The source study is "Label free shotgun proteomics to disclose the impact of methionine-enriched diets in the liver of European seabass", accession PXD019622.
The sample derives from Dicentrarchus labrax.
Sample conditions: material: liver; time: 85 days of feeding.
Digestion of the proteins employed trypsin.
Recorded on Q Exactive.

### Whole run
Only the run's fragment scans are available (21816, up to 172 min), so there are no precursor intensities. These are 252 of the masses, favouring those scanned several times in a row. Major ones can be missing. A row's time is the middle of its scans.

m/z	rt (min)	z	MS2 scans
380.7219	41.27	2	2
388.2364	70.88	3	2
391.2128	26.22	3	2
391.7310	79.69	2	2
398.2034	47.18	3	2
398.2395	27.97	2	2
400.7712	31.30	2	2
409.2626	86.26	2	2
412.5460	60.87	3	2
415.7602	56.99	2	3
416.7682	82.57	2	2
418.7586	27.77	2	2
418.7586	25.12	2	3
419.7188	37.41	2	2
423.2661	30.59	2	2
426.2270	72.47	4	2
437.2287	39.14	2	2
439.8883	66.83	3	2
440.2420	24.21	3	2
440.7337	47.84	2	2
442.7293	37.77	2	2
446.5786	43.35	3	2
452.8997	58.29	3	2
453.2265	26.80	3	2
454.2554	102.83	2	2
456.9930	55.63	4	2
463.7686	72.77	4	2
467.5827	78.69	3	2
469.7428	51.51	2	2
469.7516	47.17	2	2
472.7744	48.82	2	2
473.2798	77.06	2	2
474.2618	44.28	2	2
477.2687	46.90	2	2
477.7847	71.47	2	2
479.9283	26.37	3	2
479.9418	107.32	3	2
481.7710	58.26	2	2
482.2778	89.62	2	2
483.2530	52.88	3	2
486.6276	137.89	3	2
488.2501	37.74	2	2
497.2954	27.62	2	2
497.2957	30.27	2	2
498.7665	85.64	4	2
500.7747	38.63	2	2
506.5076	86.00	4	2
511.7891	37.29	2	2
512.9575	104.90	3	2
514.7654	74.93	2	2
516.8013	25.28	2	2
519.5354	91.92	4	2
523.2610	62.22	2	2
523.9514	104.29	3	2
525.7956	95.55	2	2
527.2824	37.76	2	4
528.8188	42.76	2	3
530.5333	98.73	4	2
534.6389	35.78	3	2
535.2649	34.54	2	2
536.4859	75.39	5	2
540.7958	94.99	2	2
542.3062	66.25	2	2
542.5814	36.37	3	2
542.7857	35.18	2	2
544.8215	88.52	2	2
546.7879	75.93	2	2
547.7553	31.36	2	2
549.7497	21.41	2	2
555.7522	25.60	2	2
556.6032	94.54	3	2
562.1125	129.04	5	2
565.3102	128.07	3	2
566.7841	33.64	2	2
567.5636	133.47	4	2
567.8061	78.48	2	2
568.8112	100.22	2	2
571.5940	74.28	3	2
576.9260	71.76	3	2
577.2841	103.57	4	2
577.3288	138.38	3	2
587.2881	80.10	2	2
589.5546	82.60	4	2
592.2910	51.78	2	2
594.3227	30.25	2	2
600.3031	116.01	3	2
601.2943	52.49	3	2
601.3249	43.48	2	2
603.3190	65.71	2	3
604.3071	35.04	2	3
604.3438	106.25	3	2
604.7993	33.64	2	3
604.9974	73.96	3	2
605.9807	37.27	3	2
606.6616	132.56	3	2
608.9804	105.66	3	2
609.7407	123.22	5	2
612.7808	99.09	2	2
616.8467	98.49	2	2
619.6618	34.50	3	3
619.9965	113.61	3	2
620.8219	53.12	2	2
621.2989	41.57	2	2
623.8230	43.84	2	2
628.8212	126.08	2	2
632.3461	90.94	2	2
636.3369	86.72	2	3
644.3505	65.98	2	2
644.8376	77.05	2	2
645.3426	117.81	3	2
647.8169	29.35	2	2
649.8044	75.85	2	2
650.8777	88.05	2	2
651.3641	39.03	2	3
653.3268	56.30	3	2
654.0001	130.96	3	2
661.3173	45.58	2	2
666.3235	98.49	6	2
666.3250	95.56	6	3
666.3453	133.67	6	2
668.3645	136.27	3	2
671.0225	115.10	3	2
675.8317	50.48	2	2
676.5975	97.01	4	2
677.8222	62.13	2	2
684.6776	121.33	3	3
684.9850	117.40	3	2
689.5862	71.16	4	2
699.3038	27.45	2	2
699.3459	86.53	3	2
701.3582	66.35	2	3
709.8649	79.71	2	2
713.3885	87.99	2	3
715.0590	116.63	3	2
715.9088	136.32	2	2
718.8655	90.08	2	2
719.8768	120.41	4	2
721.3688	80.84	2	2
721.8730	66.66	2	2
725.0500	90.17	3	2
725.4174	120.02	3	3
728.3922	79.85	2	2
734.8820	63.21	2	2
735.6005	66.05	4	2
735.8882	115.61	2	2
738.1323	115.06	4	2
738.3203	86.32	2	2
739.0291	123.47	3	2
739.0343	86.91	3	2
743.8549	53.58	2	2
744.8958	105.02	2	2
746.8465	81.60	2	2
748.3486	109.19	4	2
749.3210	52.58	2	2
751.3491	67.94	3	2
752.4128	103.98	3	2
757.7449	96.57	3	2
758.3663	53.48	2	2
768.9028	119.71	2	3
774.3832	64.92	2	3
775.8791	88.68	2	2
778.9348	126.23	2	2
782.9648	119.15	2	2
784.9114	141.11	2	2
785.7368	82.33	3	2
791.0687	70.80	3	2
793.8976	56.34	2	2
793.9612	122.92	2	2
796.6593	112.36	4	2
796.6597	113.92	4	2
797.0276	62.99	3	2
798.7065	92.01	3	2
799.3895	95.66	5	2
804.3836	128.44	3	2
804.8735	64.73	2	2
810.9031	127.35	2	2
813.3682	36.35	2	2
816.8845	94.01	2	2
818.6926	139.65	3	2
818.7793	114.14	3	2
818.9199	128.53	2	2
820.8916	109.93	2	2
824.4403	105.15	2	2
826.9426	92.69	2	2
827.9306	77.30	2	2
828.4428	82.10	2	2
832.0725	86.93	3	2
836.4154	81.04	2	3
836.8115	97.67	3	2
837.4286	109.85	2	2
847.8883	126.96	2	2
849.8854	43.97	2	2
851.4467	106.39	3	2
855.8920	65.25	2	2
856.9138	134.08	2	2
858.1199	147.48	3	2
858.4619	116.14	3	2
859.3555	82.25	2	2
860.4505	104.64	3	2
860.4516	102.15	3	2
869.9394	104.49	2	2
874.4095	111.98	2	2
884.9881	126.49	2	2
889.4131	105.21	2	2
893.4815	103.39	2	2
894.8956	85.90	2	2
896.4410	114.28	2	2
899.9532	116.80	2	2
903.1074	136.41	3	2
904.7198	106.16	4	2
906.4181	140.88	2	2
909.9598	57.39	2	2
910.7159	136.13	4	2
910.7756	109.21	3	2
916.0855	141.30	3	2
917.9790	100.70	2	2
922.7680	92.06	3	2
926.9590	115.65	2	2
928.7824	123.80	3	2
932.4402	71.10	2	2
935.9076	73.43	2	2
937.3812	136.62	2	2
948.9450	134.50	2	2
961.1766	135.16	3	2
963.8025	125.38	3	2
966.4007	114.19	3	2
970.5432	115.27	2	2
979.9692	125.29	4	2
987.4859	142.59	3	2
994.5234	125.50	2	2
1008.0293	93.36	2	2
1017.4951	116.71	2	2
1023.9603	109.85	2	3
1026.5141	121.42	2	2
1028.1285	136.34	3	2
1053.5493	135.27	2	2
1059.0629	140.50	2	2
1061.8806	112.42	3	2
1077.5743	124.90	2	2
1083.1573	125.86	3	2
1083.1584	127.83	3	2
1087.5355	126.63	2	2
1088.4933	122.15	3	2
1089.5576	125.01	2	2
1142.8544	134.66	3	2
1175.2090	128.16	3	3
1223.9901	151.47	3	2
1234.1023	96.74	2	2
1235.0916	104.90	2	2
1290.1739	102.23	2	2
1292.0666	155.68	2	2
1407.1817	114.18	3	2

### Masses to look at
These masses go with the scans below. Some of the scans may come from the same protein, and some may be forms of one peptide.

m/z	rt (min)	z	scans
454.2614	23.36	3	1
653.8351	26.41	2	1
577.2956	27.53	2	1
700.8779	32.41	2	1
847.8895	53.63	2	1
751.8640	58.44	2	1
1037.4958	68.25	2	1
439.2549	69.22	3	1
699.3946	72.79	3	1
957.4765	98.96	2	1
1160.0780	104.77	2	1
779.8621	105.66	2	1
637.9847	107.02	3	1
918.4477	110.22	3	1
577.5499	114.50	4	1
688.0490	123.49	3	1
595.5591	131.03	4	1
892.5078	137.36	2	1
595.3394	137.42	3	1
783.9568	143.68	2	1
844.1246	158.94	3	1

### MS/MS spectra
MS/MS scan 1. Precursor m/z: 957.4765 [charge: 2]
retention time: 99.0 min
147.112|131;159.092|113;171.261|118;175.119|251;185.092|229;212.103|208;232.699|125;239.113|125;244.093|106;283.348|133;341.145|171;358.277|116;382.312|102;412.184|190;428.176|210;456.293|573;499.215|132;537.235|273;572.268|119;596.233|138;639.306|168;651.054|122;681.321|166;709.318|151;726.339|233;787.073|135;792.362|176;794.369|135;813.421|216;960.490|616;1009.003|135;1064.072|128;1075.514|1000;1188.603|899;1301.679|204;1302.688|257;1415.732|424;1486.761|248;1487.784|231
Peptide: SPNEANLIDFNNEPLAR, very likely, 90%
Peak assignments: 175.119 = y1, 456.293 = y4, 813.421 = y7, 960.490 = y8, 1075.514 = y9, 1188.603 = y10, 1301.679 = y11, 1415.732 = y12, 1486.761 = y13, 185.092 = b2, 428.176 = b4, 499.215 = b5, 726.339 = b7, 596.233 = b6-NH3, 709.318 = b7-NH3, 212.103 = internal PN, 244.093 = internal NE, 341.145 = internal PNE, 412.184 = internal PNEA, 639.306 = internal PNEANL, 1302.688 = y11 isotope

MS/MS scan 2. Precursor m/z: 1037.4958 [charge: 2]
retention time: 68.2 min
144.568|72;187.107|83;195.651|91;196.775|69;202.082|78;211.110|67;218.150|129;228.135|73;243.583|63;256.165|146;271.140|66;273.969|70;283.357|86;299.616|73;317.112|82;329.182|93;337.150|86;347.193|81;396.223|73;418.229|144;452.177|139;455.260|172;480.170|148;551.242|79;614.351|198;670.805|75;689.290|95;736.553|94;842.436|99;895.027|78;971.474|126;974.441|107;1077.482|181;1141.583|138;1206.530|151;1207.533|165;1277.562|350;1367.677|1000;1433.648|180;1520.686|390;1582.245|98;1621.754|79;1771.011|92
Peptide: VDSGGYQPEGLENNPVAEAK, very likely, 90%
Peak assignments: 218.150 = y2, 347.193 = y3, 418.229 = y4, 614.351 = y6, 842.436 = y8, 971.474 = y9, 1141.583 = y11, 1367.677 = y13, 329.182 = y3-H2O, 689.290 = b7-H2O, 187.107 = a2, 202.082 = internal SGG, 317.112 = internal DSGG

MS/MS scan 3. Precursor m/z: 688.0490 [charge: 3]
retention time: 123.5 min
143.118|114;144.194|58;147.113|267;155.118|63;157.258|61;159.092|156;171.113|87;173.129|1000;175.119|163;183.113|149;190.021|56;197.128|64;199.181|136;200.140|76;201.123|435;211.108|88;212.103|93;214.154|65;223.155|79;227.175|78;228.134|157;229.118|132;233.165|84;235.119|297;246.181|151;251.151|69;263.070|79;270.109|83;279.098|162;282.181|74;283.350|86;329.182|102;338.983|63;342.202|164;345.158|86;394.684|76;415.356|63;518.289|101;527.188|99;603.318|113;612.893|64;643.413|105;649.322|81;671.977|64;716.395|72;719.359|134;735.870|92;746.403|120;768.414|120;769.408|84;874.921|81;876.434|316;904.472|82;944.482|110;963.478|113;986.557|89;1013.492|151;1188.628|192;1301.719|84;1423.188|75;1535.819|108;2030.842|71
Peptide: TVQVVPHITDAIQEWVVK, very likely, 90%
Peak assignments: 147.113 = y1, 246.181 = y2, 173.129 = y3^2, 1188.628 = y10, 1301.719 = y11, 1535.819 = y13, 768.414 = y13^2, 201.123 = b2, 329.182 = b3, 183.113 = b2-H2O, 159.092 = immonium W

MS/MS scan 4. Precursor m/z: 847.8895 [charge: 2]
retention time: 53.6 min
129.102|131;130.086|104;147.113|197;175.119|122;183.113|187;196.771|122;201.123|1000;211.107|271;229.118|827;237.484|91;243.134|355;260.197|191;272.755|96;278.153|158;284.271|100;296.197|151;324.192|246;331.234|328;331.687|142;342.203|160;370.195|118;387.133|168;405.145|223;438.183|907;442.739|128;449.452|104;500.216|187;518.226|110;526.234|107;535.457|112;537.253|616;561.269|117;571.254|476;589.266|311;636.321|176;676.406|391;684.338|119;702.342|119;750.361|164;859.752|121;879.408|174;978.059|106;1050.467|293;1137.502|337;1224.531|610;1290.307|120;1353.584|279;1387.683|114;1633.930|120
Peptide: EVIESSGNENVVC[Carbamidomethyl]MK, near certain, 99%
Peak assignments: 147.113 = y1, 278.153 = y2, 438.183 = y3, 537.253 = y4, 636.321 = y5, 750.361 = y6, 879.408 = y7, 1050.467 = y9, 1137.502 = y10, 1224.531 = y11, 1353.584 = y12, 229.118 = b2, 342.203 = b3, 129.102 = y1-H2O, 130.086 = y1-NH3, 211.107 = b2-H2O, 324.192 = b3-H2O, 201.123 = a2, 243.134 = internal IE

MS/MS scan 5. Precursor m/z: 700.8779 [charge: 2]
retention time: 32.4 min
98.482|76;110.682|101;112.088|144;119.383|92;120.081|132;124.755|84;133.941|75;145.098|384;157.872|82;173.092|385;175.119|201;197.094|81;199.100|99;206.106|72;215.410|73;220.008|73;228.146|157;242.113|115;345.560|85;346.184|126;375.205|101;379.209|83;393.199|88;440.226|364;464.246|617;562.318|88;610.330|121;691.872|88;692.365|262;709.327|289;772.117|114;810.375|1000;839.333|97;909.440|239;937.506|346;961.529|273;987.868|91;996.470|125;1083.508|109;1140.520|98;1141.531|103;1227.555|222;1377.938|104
Peptide: RAPDAVVIDSTTR, near certain, 99%
Peak assignments: 175.119 = y1, 464.246 = y4, 692.365 = y6, 961.529 = y9, 228.146 = b2, 440.226 = b4, 610.330 = b6, 937.506 = b9, 691.872 = parent-H2O^2, 112.088 = immonium R-NH3
Likely also present: TASGSSVTSFEGNR (2+, m/z 700.33): 173.092 = b2, 346.184 = y3, 709.327 = y6, 810.375 = y7, 909.440 = y8, 996.470 = y9, 1083.508 = y10, 1227.555 = y12

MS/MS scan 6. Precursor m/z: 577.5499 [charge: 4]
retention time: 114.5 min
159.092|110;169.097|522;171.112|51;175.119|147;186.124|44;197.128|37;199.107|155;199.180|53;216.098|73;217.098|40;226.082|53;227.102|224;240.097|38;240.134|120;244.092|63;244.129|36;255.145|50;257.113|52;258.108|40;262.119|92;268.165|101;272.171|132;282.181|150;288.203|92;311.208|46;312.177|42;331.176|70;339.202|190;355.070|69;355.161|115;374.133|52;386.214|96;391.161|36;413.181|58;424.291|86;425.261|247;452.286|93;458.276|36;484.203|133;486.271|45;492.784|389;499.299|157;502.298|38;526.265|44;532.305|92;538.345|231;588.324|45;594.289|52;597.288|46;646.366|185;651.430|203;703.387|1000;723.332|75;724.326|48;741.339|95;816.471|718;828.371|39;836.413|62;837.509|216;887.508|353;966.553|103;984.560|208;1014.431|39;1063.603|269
Peptide: EKPEQELFNEPEWLIHLR, near certain, 99%
Peak assignments: 175.119 = y1, 288.203 = y2, 425.261 = y3, 538.345 = y4, 651.430 = y5, 837.509 = y6, 966.553 = y7, 1063.603 = y8, 532.305 = y8^2, 741.339 = b6, 240.134 = b2-H2O, 169.097 = b3-H2O^2, 594.289 = b5-H2O, 723.332 = b6-H2O, 836.413 = b7-H2O, 355.161 = internal PEQ, 391.161 = internal FNE, 413.181 = internal PEW, 484.203 = internal PEQE, 526.265 = internal PEWL, 597.288 = internal PEQEL, 159.092 = immonium W

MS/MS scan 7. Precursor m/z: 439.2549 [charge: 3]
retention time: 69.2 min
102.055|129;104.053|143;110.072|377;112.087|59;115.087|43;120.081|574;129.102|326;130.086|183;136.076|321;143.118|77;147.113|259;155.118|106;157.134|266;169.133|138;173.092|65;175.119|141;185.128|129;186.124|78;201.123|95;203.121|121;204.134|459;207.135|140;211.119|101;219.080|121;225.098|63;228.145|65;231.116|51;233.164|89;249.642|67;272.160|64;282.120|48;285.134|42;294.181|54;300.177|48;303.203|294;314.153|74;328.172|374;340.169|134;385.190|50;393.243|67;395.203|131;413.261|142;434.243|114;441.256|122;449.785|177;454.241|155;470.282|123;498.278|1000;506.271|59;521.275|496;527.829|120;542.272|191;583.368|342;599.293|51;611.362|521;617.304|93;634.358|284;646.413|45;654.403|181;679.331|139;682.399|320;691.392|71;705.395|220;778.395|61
Peptide: RGNIGLALSMVGK, near certain, 99%
Peak assignments: 147.113 = y1, 204.134 = y2, 303.203 = y3, 434.243 = y4, 521.275 = y5, 634.358 = y6, 705.395 = y7, 328.172 = b3, 441.256 = b4, 498.278 = b5, 249.642 = b5^2, 611.362 = b6, 682.399 = b7, 129.102 = y1-H2O, 130.086 = y1-NH3, 186.124 = y2-H2O, 300.177 = a3, 413.261 = a4, 470.282 = a5, 583.368 = a6, 654.403 = a7, 157.134 = internal LA-CO, 185.128 = internal LA, 201.123 = internal LS, 203.121 = internal MV-CO, 219.080 = internal SM, 231.116 = internal MV, 272.160 = internal ALS, 104.053 = immonium M, 112.087 = immonium R-NH3

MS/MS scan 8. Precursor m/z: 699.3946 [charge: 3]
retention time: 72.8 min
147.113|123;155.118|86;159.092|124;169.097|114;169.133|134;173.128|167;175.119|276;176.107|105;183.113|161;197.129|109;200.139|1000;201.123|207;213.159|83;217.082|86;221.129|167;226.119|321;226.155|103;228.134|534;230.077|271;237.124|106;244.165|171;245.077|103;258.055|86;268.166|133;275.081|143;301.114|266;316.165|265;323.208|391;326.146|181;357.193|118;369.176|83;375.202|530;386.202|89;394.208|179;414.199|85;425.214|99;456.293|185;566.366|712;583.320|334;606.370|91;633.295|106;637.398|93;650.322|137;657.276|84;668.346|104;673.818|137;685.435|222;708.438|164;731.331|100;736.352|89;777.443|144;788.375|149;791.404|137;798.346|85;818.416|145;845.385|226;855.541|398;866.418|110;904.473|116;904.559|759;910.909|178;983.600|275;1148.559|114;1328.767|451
Peptide: NLFPAPQPNNVPVAAPPKPK, near certain, 99%
Peak assignments: 147.113 = y1, 244.165 = y2, 566.366 = y5, 637.398 = y6, 708.438 = y7, 904.559 = y9, 1328.767 = y13, 777.443 = y15^2, 228.134 = b2, 375.202 = b3, 226.155 = y2-H2O, 357.193 = b3-H2O, 200.139 = a2, 268.166 = internal PVA, 316.165 = internal FPA, 323.208 = internal PPK, 326.146 = internal PNN, 394.208 = internal PAPQ, 425.214 = internal PNNV, 650.322 = internal PQPNNV

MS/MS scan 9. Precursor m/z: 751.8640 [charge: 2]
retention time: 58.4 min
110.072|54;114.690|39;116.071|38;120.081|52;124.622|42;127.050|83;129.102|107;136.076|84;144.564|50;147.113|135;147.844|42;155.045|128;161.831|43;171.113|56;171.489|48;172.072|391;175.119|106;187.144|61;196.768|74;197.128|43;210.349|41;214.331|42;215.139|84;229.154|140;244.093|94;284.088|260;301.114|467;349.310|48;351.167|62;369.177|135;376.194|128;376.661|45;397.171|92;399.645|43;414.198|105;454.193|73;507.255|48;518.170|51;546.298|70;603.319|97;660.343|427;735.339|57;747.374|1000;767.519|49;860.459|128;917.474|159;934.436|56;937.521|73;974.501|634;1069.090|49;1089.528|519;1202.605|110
Peptide: GNELDGGLSGGGLSGGR, near certain, 99%
Peak assignments: 175.119 = y1, 376.194 = y4, 546.298 = y6, 603.319 = y7, 660.343 = y8, 747.374 = y9, 860.459 = y10, 917.474 = y11, 974.501 = y12, 1089.528 = y13, 1202.605 = y14, 172.072 = b2, 301.114 = b3, 414.198 = b4, 155.045 = b2-NH3, 284.088 = b3-NH3, 397.171 = b4-NH3, 171.113 = internal GL, 244.093 = internal NE

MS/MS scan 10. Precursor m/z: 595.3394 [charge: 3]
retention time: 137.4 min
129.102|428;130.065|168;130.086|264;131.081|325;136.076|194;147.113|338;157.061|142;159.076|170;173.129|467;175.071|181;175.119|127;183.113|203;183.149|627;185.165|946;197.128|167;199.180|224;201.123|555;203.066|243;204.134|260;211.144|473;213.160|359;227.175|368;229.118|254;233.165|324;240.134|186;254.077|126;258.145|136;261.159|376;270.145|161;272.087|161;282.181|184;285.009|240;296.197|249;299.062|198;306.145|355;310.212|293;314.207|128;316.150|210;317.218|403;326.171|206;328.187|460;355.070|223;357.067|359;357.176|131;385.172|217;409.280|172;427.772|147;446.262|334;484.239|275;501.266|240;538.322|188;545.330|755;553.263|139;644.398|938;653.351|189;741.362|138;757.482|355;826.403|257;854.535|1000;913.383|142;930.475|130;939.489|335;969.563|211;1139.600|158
Peptide: VIDSSLSLDPLVVELGK, near certain, 99%
Peak assignments: 147.113 = y1, 204.134 = y2, 317.218 = y3, 446.262 = y4, 545.330 = y5, 644.398 = y6, 757.482 = y7, 854.535 = y8, 427.772 = y8^2, 969.563 = y9, 213.160 = b2, 328.187 = b3, 930.475 = b9, 129.102 = y1-H2O, 130.086 = y1-NH3, 484.239 = b5-H2O, 185.165 = a2, 296.197 = internal LSL-H2O, 310.212 = internal PLV, 314.207 = internal LSL, 316.150 = internal IDS, 326.171 = internal LDP, 409.280 = internal PLVV, 538.322 = internal PLVVE

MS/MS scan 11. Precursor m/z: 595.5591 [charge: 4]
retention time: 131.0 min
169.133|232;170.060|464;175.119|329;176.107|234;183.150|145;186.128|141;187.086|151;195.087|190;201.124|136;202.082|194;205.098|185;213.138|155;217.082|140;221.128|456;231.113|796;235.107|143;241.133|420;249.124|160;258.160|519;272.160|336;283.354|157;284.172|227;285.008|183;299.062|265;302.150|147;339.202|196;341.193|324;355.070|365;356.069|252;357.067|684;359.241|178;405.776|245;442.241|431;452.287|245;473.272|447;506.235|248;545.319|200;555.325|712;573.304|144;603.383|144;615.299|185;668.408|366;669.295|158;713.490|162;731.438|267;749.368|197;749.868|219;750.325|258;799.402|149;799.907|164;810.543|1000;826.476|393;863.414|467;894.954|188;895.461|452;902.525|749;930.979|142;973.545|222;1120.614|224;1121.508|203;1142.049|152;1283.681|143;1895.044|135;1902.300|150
Peptide: TGIFTAPVDGHYFFSAILTGHK, near certain, 99%
Peak assignments: 284.172 = y2, 341.193 = y3, 442.241 = y4, 555.325 = y5, 668.408 = y6, 826.476 = y8, 973.545 = y9, 1120.614 = y10, 1283.681 = y11, 894.954 = y16^2, 272.160 = b3, 573.304 = b6-H2O, 506.235 = internal PVDGH, 669.295 = internal PVDGHY

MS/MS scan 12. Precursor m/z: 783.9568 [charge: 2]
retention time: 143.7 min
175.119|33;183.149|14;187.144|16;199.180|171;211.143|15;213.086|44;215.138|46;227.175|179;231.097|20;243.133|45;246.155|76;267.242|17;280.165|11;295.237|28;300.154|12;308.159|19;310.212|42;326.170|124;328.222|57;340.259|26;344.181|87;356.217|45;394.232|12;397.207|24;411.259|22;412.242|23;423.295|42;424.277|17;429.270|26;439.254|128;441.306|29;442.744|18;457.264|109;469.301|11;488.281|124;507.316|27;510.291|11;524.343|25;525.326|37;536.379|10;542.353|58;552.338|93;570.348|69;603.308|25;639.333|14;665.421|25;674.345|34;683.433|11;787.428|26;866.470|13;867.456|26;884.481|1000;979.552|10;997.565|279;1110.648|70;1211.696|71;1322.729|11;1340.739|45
Peptide: LLETLLPLADLEAR, likely, 75%
Peak assignments: 175.119 = y1, 246.155 = y2, 488.281 = y4, 603.308 = y5, 674.345 = y6, 787.428 = y7, 884.481 = y8, 442.744 = y8^2, 997.565 = y9, 1110.648 = y10, 1211.696 = y11, 1340.739 = y12, 227.175 = b2, 356.217 = b3, 457.264 = b4, 570.348 = b5, 683.433 = b6, 866.470 = y8-H2O, 867.456 = y8-NH3, 979.552 = y9-H2O, 1322.729 = y12-H2O, 439.254 = b4-H2O, 552.338 = b5-H2O, 665.421 = b6-H2O, 199.180 = a2, 328.222 = a3, 429.270 = a4, 542.353 = a5, 183.149 = internal LP-CO, 187.144 = internal TL-CO, 211.143 = internal LP, 213.086 = internal ET-H2O, 215.138 = internal TL, 231.097 = internal ET, 243.133 = internal LE, 300.154 = internal LAD, 326.170 = internal LET-H2O, 344.181 = internal LET, 397.207 = internal PLAD, 510.291 = internal PLADL, 639.333 = internal PLADLE

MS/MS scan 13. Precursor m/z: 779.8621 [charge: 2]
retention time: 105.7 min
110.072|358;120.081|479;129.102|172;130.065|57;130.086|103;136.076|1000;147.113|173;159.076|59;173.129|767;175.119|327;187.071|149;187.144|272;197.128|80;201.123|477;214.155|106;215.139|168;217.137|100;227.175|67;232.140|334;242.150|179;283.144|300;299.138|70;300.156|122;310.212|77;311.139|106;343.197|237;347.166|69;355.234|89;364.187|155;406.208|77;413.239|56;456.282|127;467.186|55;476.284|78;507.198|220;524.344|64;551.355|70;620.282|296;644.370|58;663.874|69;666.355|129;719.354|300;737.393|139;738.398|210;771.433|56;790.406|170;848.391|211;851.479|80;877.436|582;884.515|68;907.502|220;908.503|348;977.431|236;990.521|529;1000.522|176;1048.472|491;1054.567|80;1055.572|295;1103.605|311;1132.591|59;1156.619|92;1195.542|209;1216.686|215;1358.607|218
Peptide: TVYFAEEVLC[Carbamidomethyl]DGR, near certain, 99%
Peak assignments: 175.119 = y1, 232.140 = y2, 347.166 = y3, 507.198 = y4, 620.282 = y5, 719.354 = y6, 848.391 = y7, 977.431 = y8, 1048.472 = y9, 1195.542 = y10, 1358.607 = y11, 201.123 = b2, 364.187 = b3, 173.129 = a2, 283.144 = internal YF-CO, 311.139 = internal YF, 120.081 = immonium F, 136.076 = immonium Y

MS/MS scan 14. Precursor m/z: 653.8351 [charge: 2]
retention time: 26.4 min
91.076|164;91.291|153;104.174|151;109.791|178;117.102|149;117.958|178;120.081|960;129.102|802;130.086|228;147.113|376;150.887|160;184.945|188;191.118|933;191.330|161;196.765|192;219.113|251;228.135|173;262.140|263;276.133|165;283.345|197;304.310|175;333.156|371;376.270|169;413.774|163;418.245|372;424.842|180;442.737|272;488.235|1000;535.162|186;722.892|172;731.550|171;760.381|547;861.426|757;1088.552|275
Peptide: AFGGITSGKPEDK, near certain, 99%
Peak assignments: 147.113 = y1, 262.140 = y2, 488.235 = y4, 760.381 = y7, 861.426 = y8, 1088.552 = y11, 219.113 = b2, 276.133 = b3, 333.156 = b4, 129.102 = y1-H2O, 130.086 = y1-NH3, 191.118 = a2, 228.135 = internal GGI, 120.081 = immonium F

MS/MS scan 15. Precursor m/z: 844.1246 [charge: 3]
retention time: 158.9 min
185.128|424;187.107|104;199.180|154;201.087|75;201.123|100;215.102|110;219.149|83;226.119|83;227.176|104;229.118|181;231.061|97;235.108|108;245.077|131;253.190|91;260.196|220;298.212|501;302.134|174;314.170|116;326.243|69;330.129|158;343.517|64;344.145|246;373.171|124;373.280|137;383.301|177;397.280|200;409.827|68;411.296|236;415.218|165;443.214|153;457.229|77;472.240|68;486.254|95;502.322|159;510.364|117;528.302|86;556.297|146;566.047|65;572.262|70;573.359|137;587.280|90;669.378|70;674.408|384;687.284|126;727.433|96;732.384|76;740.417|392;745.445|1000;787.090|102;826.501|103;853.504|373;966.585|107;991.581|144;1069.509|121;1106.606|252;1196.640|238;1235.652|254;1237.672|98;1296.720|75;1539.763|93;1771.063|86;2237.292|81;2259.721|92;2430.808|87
Peptide: IAIIVDDIIDDVEDFVATAEILK, near certain, 99%
Peak assignments: 260.196 = y2, 373.280 = y3, 502.322 = y4, 573.359 = y5, 674.408 = y6, 745.445 = y7, 991.581 = y9, 1106.606 = y10, 1235.652 = y11, 185.128 = b2, 298.212 = b3, 411.296 = b4, 510.364 = b5, 740.417 = b7, 853.504 = b8, 966.585 = b9, 1196.640 = b11, 1539.763 = b14, 727.433 = y7-H2O, 826.501 = y8-H2O, 383.301 = a4, 187.107 = internal VD-CO, 199.180 = internal II-CO, 201.087 = internal AE, 201.123 = internal DI-CO, 215.102 = internal VD, 227.176 = internal II, 229.118 = internal DI, 231.061 = internal DD, 245.077 = internal ED, 302.134 = internal TAE, 314.170 = internal AEI, 326.243 = internal IIV, 330.129 = internal VDD, 344.145 = internal DDI, 373.171 = internal ATAE, 397.280 = internal AIIV, 415.218 = internal TAEI, 443.214 = internal IVDD, 457.229 = internal DDII

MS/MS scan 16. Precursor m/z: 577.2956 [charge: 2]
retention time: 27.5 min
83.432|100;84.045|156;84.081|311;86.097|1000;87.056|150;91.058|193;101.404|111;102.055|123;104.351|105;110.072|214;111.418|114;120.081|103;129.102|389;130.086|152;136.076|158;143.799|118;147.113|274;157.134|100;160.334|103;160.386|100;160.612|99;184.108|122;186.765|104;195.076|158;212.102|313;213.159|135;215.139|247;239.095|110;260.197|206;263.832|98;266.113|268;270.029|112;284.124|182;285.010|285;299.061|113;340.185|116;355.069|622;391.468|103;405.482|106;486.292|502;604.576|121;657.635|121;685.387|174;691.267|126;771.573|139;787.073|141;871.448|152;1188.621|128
Peptide: NPADAAQPEIK, near certain, 99%
Peak assignments: 147.113 = y1, 260.197 = y2, 486.292 = y4, 685.387 = y6, 871.448 = y8, 212.102 = b2, 129.102 = y1-H2O, 130.086 = y1-NH3, 195.076 = b2-NH3, 266.113 = b3-NH3, 87.056 = a1, 184.108 = a2, 284.124 = internal PAD, 340.185 = internal PEI, 84.045 = immonium E-H2O, 84.081 = immonium K-NH3, 86.097 = immonium L/I, 102.055 = immonium E

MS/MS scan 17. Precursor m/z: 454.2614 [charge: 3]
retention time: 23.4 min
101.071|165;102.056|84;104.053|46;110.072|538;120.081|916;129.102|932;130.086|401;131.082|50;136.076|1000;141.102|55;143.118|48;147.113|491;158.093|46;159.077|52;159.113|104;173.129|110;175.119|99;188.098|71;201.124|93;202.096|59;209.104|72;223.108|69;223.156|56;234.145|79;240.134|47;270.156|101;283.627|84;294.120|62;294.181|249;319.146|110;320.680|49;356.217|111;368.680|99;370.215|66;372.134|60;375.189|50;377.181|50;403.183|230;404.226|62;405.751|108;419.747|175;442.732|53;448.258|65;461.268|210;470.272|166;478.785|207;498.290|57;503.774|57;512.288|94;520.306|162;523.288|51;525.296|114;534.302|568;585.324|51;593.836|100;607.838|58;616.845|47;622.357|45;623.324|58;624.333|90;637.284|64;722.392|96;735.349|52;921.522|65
Peptide: RRPETVVTQFK, near certain, 99%
Peak assignments: 147.113 = y1, 294.181 = y2, 523.288 = y4, 622.357 = y5, 270.156 = b4^2, 320.680 = b5^2, 370.215 = b6^2, 419.747 = b7^2, 470.272 = b8^2, 534.302 = b9^2, 607.838 = b10^2, 129.102 = y1-H2O, 130.086 = y1-NH3, 404.226 = y3-H2O, 593.836 = y10-H2O^2, 623.324 = b5-NH3, 722.392 = b6-NH3, 921.522 = b8-H2O, 461.268 = b8-H2O^2, 525.296 = b9-H2O^2, 448.258 = parent-H2O^3, 173.129 = internal TV-CO, 201.124 = internal TV, 377.181 = internal TQF, 101.071 = immonium Q, 102.056 = immonium E, 120.081 = immonium F

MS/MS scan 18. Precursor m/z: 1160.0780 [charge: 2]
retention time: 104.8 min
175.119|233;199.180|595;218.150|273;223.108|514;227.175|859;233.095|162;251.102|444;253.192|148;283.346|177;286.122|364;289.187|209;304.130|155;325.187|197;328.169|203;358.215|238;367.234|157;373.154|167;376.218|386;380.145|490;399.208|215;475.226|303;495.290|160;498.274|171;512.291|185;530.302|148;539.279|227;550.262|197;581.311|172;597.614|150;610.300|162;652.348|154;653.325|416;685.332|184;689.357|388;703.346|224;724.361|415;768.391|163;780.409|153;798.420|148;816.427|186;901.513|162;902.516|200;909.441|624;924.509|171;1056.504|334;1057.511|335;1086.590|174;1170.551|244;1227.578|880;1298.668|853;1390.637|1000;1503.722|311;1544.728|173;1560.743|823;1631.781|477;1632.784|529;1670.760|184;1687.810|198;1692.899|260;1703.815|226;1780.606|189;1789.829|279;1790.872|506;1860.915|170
Peptide: IIMTASAAGIYGNFGQANYSAAK, near certain, 99%
Peak assignments: 218.150 = y2, 289.187 = y3, 376.218 = y4, 539.279 = y5, 653.325 = y6, 724.361 = y7, 909.441 = y9, 1056.504 = y10, 1170.551 = y11, 1227.578 = y12, 1390.637 = y13, 1503.722 = y14, 1560.743 = y15, 1631.781 = y16, 227.175 = b2, 358.215 = b3, 530.302 = b5, 816.427 = b9, 512.291 = b5-H2O, 798.420 = b9-H2O, 199.180 = a2, 223.108 = internal YS-CO, 233.095 = internal MT, 251.102 = internal YS, 286.122 = internal MTA-H2O, 304.130 = internal MTA, 1057.511 = y10 isotope, 1632.784 = y16 isotope

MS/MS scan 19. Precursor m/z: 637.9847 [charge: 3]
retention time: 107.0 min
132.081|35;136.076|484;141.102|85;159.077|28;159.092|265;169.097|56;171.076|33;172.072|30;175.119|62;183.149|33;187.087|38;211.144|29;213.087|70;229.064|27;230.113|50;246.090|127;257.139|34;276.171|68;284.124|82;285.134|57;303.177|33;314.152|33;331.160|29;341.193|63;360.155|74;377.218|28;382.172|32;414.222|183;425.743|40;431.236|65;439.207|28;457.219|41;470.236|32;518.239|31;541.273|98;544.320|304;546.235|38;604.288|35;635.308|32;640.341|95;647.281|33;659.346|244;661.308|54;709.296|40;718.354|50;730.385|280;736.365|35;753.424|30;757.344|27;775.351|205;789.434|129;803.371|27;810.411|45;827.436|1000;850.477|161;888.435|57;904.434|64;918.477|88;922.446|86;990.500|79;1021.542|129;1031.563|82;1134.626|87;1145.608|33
Peptide: FKTPDFWYPADLQQR, near certain, 99%
Peak assignments: 175.119 = y1, 303.177 = y2, 431.236 = y3, 544.320 = y4, 659.346 = y5, 730.385 = y6, 827.436 = y7, 414.222 = y7^2, 990.500 = y8, 276.171 = b2, 377.218 = b3, 736.365 = b6, 922.446 = b7, 810.411 = y7-NH3, 718.354 = b6-H2O, 904.434 = b7-H2O, 141.102 = internal PA-CO, 169.097 = internal PA, 213.087 = internal PD, 284.124 = internal PAD, 360.155 = internal PDF, 518.239 = internal WYPA, 546.235 = internal PDFW, 709.296 = internal PDFWY, 136.076 = immonium Y, 159.092 = immonium W
Likely also present: HFATFGNLSTSAAILGNPLVAEHGK (4+, m/z 638.84): 285.134 = b2, 341.193 = y3, 457.219 = b4, 470.236 = y4, 541.273 = y5, 604.288 = b5, 640.341 = y6, 661.308 = b6, 753.424 = y7, 775.351 = b7, 850.477 = y8, 888.435 = b8, 1021.542 = y10, 1134.626 = y11

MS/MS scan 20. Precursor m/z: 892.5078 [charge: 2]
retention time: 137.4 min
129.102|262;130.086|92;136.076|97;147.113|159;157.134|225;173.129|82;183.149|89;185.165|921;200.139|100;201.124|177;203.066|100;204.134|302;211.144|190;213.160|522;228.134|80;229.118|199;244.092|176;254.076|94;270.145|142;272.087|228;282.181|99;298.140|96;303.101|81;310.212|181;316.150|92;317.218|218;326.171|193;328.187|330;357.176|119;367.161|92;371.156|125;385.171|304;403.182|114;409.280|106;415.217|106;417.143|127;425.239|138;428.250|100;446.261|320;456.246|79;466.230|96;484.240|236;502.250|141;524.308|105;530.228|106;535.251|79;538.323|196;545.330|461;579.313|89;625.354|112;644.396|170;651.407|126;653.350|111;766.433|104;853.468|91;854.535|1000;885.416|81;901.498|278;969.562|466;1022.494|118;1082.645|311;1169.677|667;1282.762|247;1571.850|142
The same neutral mass as scan 10, at another charge and at about the same time. Shared peaks include that scan's y1, y2, y3, y4, y5, y6, y8 and y9.
Peptide: VIDSSLSLDPLVVELGK, near certain, 99%
Peak assignments: 147.113 = y1, 204.134 = y2, 317.218 = y3, 446.261 = y4, 545.330 = y5, 644.396 = y6, 854.535 = y8, 969.562 = y9, 1082.645 = y10, 1169.677 = y11, 1282.762 = y12, 1571.850 = y15, 213.160 = b2, 328.187 = b3, 415.217 = b4, 502.250 = b5, 129.102 = y1-H2O, 130.086 = y1-NH3, 428.250 = y4-H2O, 484.240 = b5-H2O, 185.165 = a2, 173.129 = internal SL-CO, 183.149 = internal PL-CO, 201.124 = internal SL, 203.066 = internal DS, 211.144 = internal PL, 229.118 = internal ID, 298.140 = internal IDS-H2O, 310.212 = internal PLV, 316.150 = internal IDS, 326.171 = internal LDP, 403.182 = internal IDSS, 409.280 = internal PLVV, 425.239 = internal DPLV, 538.323 = internal PLVVE, 651.407 = internal PLVVEL

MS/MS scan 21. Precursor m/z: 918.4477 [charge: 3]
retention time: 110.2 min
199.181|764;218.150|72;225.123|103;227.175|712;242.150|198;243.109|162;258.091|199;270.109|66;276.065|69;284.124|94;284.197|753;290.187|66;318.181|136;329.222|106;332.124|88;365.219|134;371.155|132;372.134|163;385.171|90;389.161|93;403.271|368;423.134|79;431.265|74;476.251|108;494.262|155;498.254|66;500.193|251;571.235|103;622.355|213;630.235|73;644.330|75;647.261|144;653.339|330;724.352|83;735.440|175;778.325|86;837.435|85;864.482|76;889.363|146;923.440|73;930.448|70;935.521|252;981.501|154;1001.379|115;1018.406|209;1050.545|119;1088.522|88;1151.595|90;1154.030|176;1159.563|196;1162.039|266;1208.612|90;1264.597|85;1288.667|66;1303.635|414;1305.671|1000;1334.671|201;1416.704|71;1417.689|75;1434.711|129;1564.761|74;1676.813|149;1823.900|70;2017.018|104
Peptide: ILGFPC[Carbamidomethyl]NQFGGQEPGTDAEIKEFAK, near certain, 99%
Peak assignments: 218.150 = y2, 365.219 = y3, 494.262 = y4, 622.355 = y5, 735.440 = y6, 864.482 = y7, 935.521 = y8, 1050.545 = y9, 1151.595 = y10, 1208.612 = y11, 1305.671 = y12, 653.339 = y12^2, 1434.711 = y13, 1676.813 = y16, 1162.039 = y21^2, 227.175 = b2, 284.197 = b3, 431.265 = b4, 930.448 = b8, 476.251 = y4-H2O, 644.330 = y12-H2O^2, 1416.704 = y13-H2O, 1417.689 = y13-NH3, 199.181 = a2, 403.271 = a4, 243.109 = internal NQ, 258.091 = internal PC[Carbamidomethyl], 284.124 = internal EPG, 318.181 = internal LGF, 371.155 = internal PGTD, 372.134 = internal PC[Carbamidomethyl]N, 385.171 = internal EPGT, 500.193 = internal PC[Carbamidomethyl]NQ, 571.235 = internal PGTDAE, 647.261 = internal PC[Carbamidomethyl]NQF

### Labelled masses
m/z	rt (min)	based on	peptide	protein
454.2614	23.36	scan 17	RRPETVVTQFK	myo1hb
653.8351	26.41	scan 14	AFGGITSGKPEDK	acad9
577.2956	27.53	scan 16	NPADAAQPEIK	EMILIN-1 (A0A8C4HRE7)
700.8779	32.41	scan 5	RAPDAVVIDSTTR	hsd17b4
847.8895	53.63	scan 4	EVIESSGNENVVC[Carbamidomethyl]MK	RDH12
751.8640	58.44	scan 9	GNELDGGLSGGGLSGGR	EMILIN-1 (A0A8C4HRE7)
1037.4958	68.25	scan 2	VDSGGYQPEGLENNPVAEAK	EMILIN-1 (A0A8C4HRE7)
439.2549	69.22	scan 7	RGNIGLALSMVGK	acad9
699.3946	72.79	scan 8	NLFPAPQPNNVPVAAPPKPK	nnt
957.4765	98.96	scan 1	SPNEANLIDFNNEPLAR	sec16a
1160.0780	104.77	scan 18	IIMTASAAGIYGNFGQANYSAAK	hsd17b4
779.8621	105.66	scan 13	TVYFAEEVLC[Carbamidomethyl]DGR	csrp1a
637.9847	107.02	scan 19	FKTPDFWYPADLQQR	gstt1b
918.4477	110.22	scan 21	ILGFPC[Carbamidomethyl]NQFGGQEPGTDAEIKEFAK	phospholipid-hydroperoxide glutathione peroxidase (A0A8C4NUE5)
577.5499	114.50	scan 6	EKPEQELFNEPEWLIHLR	sec16a
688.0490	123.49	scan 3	TVQVVPHITDAIQEWVVK	ctps1a
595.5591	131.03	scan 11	TGIFTAPVDGHYFFSAILTGHK	EMILIN-1 (A0A8C4HRE7)
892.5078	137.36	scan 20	VIDSSLSLDPLVVELGK	fkbp11
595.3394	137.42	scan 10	VIDSSLSLDPLVVELGK	fkbp11
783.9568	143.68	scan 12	LLETLLPLADLEAR (uncertain)	-
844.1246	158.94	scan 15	IAIIVDDIIDDVEDFVATAEILK	Ribose-phosphate pyrophosphokinase N-terminal domain-containing protein (A0A8C4DF07)

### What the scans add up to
- Scans 1 and 6: 2 peptides of Protein transport protein sec16 (sec16a, A0A8C4E789). These scans cover residues 1513-1529 and 1803-1820 of its 2368 residues.
- Scans 2, 9, 11 and 16: 4 peptides of EMILIN-1 (LOC127351004, A0A8C4HRE7). These scans cover residues 232-242, 278-294, 1032-1053 and 1071-1090 of its 1139 residues.
- Scans 5 and 18: 2 peptides of Peroxisomal multifunctional enzyme type 2 (hsd17b4, A0A8C4I4R0). These scans cover residues 144-166 and 485-497 of its 734 residues.
- Scans 7 and 14: 2 peptides of Complex I assembly factor ACAD9, mitochondrial (acad9, A0A8C4E509). These scans cover residues 266-278 and 473-485 of its 637 residues.